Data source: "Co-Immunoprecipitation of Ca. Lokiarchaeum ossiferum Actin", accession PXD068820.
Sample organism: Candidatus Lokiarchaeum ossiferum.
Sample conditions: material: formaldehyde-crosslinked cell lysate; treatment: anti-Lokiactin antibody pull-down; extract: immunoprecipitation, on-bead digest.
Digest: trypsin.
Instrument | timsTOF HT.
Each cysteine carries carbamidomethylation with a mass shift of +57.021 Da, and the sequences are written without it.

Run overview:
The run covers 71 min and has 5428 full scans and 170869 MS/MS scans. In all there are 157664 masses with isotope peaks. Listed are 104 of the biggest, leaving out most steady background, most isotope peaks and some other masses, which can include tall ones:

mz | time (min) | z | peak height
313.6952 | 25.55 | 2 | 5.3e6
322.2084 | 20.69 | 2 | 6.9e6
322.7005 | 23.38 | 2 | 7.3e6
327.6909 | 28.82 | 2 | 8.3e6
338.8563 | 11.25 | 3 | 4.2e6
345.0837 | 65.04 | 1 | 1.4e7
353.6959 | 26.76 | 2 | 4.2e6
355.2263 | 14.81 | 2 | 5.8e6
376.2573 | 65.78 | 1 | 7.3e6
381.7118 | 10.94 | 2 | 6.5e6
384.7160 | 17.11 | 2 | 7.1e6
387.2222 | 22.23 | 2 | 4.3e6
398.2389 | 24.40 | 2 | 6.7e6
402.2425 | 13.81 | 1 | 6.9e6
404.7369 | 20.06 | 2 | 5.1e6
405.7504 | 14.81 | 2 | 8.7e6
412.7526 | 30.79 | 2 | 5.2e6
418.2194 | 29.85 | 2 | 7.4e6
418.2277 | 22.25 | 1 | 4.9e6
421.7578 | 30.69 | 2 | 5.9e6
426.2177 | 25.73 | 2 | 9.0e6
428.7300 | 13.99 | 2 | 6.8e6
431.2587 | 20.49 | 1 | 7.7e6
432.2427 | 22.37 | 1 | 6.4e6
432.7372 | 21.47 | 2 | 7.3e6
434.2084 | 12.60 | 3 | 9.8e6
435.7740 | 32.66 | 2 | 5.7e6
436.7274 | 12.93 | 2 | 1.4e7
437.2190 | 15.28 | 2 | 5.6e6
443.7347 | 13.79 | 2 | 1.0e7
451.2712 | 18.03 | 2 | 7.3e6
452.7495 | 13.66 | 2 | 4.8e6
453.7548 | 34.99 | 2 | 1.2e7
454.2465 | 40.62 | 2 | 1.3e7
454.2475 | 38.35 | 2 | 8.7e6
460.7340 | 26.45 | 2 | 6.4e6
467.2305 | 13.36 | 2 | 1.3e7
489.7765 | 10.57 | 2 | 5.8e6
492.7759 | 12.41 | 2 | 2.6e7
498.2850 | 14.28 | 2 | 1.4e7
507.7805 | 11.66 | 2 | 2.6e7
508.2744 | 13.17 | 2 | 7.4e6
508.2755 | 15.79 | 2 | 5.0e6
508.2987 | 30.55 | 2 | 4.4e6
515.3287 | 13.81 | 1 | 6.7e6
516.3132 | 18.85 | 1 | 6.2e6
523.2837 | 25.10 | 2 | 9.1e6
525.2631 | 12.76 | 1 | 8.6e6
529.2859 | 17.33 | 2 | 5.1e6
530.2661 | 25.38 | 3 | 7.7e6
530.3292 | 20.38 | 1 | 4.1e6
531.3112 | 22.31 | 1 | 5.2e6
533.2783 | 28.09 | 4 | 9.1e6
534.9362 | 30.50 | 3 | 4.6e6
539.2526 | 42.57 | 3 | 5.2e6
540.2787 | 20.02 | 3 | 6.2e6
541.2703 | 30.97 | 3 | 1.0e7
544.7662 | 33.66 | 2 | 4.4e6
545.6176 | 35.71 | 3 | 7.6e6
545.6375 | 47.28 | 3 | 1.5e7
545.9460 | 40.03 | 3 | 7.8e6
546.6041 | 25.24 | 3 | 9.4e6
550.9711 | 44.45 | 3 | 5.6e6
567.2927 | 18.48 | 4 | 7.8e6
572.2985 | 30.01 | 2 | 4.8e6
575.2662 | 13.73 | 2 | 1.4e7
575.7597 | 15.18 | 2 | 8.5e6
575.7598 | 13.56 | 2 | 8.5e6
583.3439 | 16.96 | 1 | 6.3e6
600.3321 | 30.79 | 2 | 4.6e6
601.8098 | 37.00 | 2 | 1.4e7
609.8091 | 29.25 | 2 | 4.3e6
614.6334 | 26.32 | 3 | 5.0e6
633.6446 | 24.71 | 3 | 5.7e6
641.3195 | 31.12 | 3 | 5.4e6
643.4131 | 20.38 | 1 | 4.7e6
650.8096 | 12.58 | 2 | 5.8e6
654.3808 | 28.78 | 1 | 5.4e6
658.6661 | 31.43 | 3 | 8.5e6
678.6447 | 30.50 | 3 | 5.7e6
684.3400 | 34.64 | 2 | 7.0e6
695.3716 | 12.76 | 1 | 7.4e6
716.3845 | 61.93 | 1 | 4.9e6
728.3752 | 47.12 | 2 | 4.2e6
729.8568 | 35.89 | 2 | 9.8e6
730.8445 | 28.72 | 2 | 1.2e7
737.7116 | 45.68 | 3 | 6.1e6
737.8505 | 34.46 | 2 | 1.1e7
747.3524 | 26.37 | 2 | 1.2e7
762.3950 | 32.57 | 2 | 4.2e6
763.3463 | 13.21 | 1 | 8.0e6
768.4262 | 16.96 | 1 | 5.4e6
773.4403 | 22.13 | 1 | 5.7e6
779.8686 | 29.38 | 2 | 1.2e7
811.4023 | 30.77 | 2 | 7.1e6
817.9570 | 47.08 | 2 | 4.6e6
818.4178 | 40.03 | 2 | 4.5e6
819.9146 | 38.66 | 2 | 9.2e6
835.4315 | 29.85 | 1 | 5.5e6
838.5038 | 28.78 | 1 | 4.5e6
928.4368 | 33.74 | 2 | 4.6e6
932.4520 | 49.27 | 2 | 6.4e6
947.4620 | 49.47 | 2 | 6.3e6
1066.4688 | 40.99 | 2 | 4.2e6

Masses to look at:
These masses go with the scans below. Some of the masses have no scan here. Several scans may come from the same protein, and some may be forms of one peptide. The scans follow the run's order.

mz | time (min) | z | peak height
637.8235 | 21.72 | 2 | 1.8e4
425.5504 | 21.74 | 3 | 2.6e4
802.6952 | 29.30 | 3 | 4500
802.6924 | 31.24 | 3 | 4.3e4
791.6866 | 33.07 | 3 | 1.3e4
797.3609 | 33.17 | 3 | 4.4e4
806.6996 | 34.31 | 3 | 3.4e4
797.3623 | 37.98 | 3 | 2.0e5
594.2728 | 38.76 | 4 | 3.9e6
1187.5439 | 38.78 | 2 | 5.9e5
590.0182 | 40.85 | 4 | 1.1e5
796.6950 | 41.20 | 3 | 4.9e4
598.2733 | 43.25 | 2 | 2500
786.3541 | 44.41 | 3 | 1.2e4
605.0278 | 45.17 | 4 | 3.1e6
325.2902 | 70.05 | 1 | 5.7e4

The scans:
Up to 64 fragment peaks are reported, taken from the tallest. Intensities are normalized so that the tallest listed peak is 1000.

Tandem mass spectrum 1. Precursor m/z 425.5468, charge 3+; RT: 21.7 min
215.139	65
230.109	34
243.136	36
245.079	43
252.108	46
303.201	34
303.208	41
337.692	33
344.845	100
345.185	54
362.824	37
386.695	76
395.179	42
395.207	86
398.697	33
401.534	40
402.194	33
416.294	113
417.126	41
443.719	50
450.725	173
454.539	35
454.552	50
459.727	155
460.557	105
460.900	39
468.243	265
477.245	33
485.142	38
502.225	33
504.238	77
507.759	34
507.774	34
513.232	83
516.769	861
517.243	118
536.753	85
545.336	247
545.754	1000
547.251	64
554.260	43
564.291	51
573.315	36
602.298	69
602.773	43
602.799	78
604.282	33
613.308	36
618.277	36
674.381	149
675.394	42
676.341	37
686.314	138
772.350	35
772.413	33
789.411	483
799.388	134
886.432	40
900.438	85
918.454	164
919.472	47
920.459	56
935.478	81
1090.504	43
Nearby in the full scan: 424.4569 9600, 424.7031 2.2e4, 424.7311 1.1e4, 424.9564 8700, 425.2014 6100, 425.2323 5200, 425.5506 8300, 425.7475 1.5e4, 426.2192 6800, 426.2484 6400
Likeliest peptide: ALGDEDEEIRK (prob. 99%)
Source protein: HEAT repeat domain-containing protein (NEF87_004405, A0ABY6HX82)
Explained peaks:
* 545.754 = y9^2
* 789.411 = y6
* 545.336 = y4
* 450.725 = y7-H2O^2
* 918.454 = y7
* 459.727 = y7^2
* 674.381 = y5
* 517.243 = y8^2
* 416.294 = y3
* 395.207 = y6^2
* 900.438 = y7-H2O
* 536.753 = y9-H2O^2
* 602.799 = y10^2+i
* 386.695 = y6-NH3^2
* 602.298 = y10^2
* 215.139 = internal EI-CO
* 1090.504 = y9
* 303.208 = y2
* 417.126 = internal GDED
* 243.136 = internal EI
* 337.692 = y5^2

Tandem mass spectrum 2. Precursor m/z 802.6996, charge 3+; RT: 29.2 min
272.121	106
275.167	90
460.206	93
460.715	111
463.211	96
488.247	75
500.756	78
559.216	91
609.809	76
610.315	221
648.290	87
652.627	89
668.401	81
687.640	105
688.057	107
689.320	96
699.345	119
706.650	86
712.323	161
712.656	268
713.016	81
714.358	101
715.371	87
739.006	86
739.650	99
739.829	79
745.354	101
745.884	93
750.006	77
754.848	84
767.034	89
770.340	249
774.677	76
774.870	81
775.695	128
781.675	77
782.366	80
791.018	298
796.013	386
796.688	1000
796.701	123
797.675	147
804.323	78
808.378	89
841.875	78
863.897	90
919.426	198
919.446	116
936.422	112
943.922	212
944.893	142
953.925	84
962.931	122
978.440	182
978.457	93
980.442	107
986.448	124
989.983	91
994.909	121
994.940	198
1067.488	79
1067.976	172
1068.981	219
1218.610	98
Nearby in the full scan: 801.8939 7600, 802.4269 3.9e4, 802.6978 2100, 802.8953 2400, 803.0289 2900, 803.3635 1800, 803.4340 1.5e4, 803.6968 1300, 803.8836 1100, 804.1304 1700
Likeliest peptide: unassigned

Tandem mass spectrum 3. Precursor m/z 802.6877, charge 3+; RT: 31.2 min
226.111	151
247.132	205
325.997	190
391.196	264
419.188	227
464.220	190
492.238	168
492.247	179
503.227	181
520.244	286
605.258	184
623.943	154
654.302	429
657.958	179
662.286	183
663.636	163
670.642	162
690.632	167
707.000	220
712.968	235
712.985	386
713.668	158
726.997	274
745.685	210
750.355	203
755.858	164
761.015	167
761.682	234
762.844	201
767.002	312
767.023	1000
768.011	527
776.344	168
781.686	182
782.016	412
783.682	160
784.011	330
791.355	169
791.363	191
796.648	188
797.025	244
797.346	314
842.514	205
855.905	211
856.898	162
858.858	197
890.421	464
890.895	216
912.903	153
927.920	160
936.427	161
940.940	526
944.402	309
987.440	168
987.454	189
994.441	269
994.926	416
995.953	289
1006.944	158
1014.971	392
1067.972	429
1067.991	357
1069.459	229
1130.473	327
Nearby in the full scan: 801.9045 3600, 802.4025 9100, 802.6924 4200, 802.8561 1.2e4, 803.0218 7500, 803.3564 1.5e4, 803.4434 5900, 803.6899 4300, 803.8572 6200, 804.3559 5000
Likeliest peptide: GDVFTCSVM[+31.9898]HEALHNHYTQK (prob. 30%)
Explained peaks:
* 1067.972 = y17^2
* 784.011 = y19^3+i
* 1130.473 = b19^2
* 520.244 = b5
* 994.441 = y16^2
* 391.196 = a4
* 797.025 = precursor-NH3^3
* 419.188 = b4
* 464.220 = y7^2
* 783.682 = y19^3

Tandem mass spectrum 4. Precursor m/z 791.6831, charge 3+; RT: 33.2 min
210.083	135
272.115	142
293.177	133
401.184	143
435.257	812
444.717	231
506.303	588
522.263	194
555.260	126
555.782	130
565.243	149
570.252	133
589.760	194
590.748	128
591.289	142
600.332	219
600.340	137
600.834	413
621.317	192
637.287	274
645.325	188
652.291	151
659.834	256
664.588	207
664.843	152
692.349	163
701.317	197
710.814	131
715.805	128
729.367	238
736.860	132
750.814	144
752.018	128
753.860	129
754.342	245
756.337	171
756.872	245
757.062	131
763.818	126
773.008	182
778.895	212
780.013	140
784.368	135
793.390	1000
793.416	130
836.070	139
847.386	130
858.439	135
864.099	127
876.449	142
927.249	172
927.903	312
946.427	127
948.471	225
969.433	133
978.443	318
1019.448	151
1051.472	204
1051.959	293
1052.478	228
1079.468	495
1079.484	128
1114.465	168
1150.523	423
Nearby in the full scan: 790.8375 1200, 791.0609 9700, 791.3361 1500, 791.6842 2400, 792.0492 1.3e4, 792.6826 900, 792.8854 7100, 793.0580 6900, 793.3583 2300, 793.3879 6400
Likeliest peptide: no confident match

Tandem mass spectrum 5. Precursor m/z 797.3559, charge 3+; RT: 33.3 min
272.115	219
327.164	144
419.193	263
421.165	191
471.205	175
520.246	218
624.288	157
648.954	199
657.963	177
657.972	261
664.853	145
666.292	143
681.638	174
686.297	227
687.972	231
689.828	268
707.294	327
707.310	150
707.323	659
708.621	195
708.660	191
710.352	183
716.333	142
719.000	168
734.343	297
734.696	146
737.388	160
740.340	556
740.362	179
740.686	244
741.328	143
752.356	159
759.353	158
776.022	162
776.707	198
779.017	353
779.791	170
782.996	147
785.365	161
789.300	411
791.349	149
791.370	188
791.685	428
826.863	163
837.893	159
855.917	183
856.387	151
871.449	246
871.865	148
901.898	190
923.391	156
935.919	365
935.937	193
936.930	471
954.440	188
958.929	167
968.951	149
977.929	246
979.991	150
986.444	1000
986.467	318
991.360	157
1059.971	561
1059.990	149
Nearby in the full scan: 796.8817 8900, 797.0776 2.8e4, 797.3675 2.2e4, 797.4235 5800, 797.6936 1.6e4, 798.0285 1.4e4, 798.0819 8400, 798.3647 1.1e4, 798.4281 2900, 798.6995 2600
Likeliest peptide: GDVFTCSVM[+15.9949]HEALHNHYTQK (prob. 25%)
Explained peaks:
* 986.444 = y16^2
* 1059.971 = y17^2
* 791.685 = precursor-NH3^3
* 935.919 = y15^2
* 419.193 = b4
* 977.929 = y16-NH3^2
* 520.246 = b5
* 954.440 = y16-CH4SO^2
* 855.917 = y14^2
* 471.205 = internal SVM[+15.9949]H
* 791.349 = precursor-H2O^3

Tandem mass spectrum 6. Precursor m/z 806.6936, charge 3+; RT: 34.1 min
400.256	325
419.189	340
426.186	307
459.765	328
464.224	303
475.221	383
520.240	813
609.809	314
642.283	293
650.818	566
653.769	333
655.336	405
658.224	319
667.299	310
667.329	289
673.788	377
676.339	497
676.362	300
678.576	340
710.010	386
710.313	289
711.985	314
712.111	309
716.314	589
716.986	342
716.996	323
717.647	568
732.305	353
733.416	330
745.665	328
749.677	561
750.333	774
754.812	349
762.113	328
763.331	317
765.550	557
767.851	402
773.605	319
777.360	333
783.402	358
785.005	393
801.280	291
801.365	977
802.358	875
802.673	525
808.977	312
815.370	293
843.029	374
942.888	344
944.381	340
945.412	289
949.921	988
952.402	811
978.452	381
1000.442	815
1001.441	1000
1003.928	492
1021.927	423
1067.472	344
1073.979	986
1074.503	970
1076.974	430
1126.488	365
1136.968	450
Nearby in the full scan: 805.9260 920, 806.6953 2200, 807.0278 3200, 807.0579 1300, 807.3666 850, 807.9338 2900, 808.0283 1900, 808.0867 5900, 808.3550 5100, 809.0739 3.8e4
Likeliest peptide: GDVFTCS[+27.9949]VM[+15.9949]HEALHNHYTQK (prob. 30%)
Explained peaks:
* 949.921 = y15^2
* 1073.979 = y17^2
* 1000.442 = y16^2
* 520.240 = b5
* 676.339 = y5
* 1021.927 = b17^2
* 419.189 = b4
* 464.224 = y7^2

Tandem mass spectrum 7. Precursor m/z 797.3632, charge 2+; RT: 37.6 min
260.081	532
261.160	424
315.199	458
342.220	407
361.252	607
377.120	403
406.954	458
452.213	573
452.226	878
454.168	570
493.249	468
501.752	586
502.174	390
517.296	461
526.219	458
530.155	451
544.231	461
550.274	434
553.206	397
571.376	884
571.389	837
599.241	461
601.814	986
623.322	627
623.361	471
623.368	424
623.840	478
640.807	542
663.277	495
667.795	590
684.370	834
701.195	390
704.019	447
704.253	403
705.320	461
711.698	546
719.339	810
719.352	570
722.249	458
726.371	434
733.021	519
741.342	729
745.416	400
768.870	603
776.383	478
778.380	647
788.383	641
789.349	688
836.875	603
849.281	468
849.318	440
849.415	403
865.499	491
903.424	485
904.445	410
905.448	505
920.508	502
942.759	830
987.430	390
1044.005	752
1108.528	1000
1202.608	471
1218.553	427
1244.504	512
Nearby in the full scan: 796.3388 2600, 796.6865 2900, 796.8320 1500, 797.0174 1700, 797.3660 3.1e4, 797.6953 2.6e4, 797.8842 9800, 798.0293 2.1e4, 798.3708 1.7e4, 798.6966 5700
Likeliest peptide: IFDDDNEEVAIGEK (prob. 90%)
Source protein: 4-hydroxybutyrate--CoA ligase 2 (NEF87_001966, A0ABY6HQH4)
Explained peaks:
* 517.296 = y5
* 849.318 = b7
* 1218.553 = y11
* 261.160 = b2
* 745.416 = y7

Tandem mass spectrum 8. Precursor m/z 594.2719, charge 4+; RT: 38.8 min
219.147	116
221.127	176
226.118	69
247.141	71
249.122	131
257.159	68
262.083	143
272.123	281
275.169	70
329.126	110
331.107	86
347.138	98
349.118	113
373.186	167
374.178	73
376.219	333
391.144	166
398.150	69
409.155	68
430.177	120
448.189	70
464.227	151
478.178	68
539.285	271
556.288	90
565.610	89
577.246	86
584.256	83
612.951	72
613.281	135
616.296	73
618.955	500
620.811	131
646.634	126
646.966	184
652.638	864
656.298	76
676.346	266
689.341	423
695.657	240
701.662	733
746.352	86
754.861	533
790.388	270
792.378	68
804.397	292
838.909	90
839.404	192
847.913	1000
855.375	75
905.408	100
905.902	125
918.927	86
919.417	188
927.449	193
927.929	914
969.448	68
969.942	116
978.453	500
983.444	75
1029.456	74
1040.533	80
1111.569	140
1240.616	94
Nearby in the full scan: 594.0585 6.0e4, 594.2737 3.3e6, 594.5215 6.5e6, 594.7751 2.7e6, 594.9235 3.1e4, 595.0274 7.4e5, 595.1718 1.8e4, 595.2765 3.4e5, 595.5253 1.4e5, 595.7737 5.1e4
Likeliest peptide: GDVFTCSVMHEALHNHYTQK (prob. 99%)
Explained peaks:
* 847.913 = y14^2
* 927.929 = y15^2
* 652.638 = y16^3
* 701.662 = y17^3
* 754.861 = y12^2
* 618.955 = y15^3
* 978.453 = y16^2
* 689.341 = y11^2
* 376.219 = y3
* 804.397 = y13^2
* 272.123 = b3
* 539.285 = y4
* 790.388 = y6
* 676.346 = y5
* 927.449 = y7
* 839.404 = y14-NH3^2
* 919.417 = y15-NH3^2
* 391.144 = internal FTC-H2O
* 464.227 = y7^2
* 1111.569 = y9
* 620.811 = y10^2
* 969.942 = y16-NH3^2
* 349.118 = internal TCS
* 347.138 = internal CSV
* 1240.616 = y10
* 556.288 = y9^2
* 838.909 = y14-H2O^2
* 565.610 = y14^3
* 918.927 = y15-H2O^2
* 746.352 = y12-NH3^2
* 331.107 = internal TCS-H2O
* 1040.533 = y8
* 448.189 = internal TCSV
* 226.118 = y5^3
* 398.150 = internal MHE
* 969.448 = y16-H2O^2
* 409.155 = internal FTC
* 478.178 = internal CSVM

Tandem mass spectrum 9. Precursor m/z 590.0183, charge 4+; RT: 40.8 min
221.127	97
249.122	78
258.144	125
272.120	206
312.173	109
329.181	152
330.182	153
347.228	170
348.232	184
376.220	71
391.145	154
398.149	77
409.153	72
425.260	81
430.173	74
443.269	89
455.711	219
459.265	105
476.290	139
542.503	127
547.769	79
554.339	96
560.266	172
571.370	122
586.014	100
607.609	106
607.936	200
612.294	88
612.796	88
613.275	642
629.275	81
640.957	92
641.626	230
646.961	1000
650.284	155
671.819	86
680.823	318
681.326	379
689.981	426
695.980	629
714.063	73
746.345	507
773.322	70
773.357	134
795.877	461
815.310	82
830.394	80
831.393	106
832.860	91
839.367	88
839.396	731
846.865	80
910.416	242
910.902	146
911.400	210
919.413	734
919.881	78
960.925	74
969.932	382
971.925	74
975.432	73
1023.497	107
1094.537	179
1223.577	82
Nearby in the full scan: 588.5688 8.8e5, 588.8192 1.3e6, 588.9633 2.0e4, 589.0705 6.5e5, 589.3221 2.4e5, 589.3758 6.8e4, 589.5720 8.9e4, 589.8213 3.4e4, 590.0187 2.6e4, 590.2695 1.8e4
Relative to scan 8, the neutral mass is about 17.01 Da lighter. Recurring here: that scan's b3 and y3. Moved by the same mass, divided by the ion's charge: scan 8's y6 to 773.357, y7 to 910.416, y7^2 to 455.711, y8 to 1023.497, y9 to 1094.537.
Likeliest peptide: GDVFTCSVMHEALHN[-17.0265]HYTQK (prob. 70%)
Explained peaks:
* 646.961 = y16^3
* 919.413 = y15^2
* 839.396 = y14^2
* 613.275 = y15^3
* 695.980 = y17^3
* 746.345 = y12^2
* 795.877 = y13^2
* 969.932 = y16^2
* 681.326 = y11^2+i
* 680.823 = y11^2
* 910.416 = y7
* 455.711 = y7^2
* 911.400 = y15-NH3^2+i
* 272.120 = b3
* 1094.537 = y9
* 391.145 = internal FTC-H2O
* 910.902 = y15-NH3^2
* 773.357 = y6
* 258.144 = y2-NH3
* 1023.497 = y8
* 221.127 = internal FT-CO
* 612.796 = y10^2+i
* 612.294 = y10^2
* 671.819 = y11-H2O^2
* 1223.577 = y10
* 830.394 = y14-H2O^2
* 547.769 = y9^2
* 249.122 = internal FT
* 398.149 = internal MHE
* 960.925 = y16-H2O^2
* 409.153 = internal FTC
* 376.220 = y3

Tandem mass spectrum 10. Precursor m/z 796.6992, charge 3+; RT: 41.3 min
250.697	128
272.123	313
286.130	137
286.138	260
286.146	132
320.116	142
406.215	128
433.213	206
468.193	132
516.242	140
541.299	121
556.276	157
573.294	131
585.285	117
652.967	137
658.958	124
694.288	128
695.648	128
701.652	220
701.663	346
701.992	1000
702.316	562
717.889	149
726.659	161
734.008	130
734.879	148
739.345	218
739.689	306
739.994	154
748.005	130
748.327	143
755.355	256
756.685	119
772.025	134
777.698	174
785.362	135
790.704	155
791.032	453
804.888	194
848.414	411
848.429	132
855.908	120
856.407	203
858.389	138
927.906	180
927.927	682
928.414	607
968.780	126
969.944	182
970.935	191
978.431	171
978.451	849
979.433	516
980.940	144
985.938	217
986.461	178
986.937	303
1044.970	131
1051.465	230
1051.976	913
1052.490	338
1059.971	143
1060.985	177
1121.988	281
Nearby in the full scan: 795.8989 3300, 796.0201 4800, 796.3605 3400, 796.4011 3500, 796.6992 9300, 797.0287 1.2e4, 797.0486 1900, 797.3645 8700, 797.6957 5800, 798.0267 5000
Likeliest peptide: no peptide assigned

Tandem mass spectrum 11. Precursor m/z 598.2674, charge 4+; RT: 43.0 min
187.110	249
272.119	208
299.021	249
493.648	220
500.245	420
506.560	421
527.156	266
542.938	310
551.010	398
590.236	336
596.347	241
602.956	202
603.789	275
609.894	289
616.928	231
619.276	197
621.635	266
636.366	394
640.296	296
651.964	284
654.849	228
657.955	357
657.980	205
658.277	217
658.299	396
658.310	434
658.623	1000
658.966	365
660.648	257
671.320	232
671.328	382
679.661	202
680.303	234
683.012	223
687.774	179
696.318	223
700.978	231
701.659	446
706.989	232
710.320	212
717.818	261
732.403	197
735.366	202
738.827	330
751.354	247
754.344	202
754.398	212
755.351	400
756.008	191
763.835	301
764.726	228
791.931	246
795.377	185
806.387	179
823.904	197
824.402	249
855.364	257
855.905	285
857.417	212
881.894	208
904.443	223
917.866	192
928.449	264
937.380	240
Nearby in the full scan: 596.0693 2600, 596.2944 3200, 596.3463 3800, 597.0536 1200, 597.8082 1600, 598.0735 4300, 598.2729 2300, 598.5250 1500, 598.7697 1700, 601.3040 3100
Likeliest peptide: unknown

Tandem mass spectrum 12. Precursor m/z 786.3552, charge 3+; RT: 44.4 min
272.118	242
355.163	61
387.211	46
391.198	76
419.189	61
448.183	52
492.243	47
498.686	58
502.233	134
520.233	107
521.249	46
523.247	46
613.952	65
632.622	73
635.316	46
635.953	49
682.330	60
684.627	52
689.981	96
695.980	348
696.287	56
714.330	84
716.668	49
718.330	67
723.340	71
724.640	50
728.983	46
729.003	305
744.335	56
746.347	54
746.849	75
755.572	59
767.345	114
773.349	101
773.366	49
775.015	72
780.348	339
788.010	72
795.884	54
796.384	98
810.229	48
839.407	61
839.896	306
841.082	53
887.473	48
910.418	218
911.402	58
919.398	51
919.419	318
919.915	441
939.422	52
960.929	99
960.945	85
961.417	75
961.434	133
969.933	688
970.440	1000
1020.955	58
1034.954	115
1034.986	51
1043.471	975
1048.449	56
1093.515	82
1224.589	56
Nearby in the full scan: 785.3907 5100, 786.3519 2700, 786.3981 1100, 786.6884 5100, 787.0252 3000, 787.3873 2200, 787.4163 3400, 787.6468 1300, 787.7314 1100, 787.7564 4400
Likeliest peptide: GDVFTCSVMHEALHN[-17.0265]HYTQK (prob. 25%); else GDVFTCSVMHEALHNHYTQ[-17.0265]K (prob. 15%)
Localization is not certain.
Explained peaks, assuming the first:
* 970.440 = y16^2+i
* 1043.471 = y17^2
* 969.933 = y16^2
* 919.915 = y15^2+i
* 695.980 = y17^3
* 780.348 = precursor-H2O^3
* 919.419 = y15^2
* 729.003 = y18^3
* 910.418 = y7
* 502.233 = b5-H2O
* 961.434 = y16-H2O^2+i
* 1034.954 = y17-NH3^2
* 767.345 = y19^3
* 520.233 = b5
* 773.349 = y6
* 960.929 = y16-H2O^2
* 796.384 = y13^2+i
* 391.198 = a4
* 746.849 = y12^2+i
* 961.417 = y16-NH3^2
* 419.189 = b4
* 839.407 = y14^2
* 795.884 = y13^2
* 746.347 = y12^2
* 492.243 = a5

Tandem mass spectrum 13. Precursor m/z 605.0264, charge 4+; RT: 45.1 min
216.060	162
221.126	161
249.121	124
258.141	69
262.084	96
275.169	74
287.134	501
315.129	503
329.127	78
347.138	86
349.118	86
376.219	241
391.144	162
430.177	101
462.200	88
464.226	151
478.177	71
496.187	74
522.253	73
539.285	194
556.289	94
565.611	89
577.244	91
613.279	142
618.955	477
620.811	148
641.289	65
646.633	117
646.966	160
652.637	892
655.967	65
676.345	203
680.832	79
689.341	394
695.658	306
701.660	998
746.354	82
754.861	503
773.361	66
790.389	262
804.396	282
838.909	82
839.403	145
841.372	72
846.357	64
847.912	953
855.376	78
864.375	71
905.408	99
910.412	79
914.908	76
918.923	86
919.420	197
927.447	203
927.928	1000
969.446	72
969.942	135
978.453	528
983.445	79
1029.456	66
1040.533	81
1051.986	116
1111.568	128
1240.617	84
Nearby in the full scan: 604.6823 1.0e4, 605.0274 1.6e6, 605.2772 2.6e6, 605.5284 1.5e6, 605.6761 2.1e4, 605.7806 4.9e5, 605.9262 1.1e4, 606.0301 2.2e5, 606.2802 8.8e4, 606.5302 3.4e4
Compared with scan 8, the neutral mass is about 43.02 Da heavier. Recurring here: that scan's y13^2, y14^2, y14^3, y15^2, y15^3, y16^2, y16^3 and y17^3.
Likeliest peptide: [+43.0058]-GDVFTCSVMHEALHNHYTQK (prob. 70%)
Explained peaks:
* 927.928 = y15^2
* 701.660 = y17^3
* 847.912 = y14^2
* 652.637 = y16^3
* 978.453 = y16^2
* 754.861 = y12^2
* 315.129 = b3
* 287.134 = a3
* 618.955 = y15^3
* 689.341 = y11^2
* 804.396 = y13^2
* 790.389 = y6
* 376.219 = y3
* 927.447 = y7
* 676.345 = y5
* 919.420 = y15-NH3^2
* 539.285 = y4
* 216.060 = b2
* 464.226 = y7^2
* 620.811 = y10^2
* 839.403 = y14-NH3^2
* 969.942 = y16-NH3^2
* 1111.568 = y9
* 1051.986 = y17^2
* 556.289 = y9^2
* 565.611 = y14^3
* 462.200 = b4
* 349.118 = internal TCS
* 918.923 = y15-H2O^2
* 347.138 = internal CSV
* 1240.617 = y10
* 838.909 = y14-H2O^2
* 746.354 = y12-NH3^2
* 1040.533 = y8
* 680.832 = y11-NH3^2
* 329.127 = internal CSV-H2O
* 496.187 = internal FTCS
* 969.446 = y16-H2O^2
* 773.361 = y6-NH3

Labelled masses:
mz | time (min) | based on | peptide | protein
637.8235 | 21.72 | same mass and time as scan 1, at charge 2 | ALGDEDEEIRK | HEAT repeat domain-containing protein (A0ABY6HX82)
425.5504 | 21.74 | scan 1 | ALGDEDEEIRK | HEAT repeat domain-containing protein (A0ABY6HX82)
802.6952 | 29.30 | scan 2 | unknown | -
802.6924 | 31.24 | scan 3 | GDVFTCSVM[+31.9898]HEALHNHYTQK (only a guess) | -
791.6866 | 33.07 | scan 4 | unknown | -
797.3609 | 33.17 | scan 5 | GDVFTCSVM[+15.9949]HEALHNHYTQK (only a guess) | -
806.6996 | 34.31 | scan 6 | GDVFTCS[+27.9949]VM[+15.9949]HEALHNHYTQK (only a guess) | -
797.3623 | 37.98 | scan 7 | IFDDDNEEVAIGEK | 4-hydroxybutyrate--CoA ligase 2 (A0ABY6HQH4)
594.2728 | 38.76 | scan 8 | GDVFTCSVMHEALHNHYTQK | -
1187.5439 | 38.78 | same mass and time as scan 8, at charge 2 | GDVFTCSVMHEALHNHYTQK | -
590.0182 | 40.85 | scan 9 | GDVFTCSVMHEALHN[-17.0265]HYTQK (uncertain) | -
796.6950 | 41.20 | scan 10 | unknown | -
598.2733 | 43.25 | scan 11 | unknown | -
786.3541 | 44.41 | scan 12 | GDVFTCSVMHEALHN[-17.0265]HYTQK (only a guess) | -
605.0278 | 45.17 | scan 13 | [+43.0058]-GDVFTCSVMHEALHNHYTQK (uncertain) | -
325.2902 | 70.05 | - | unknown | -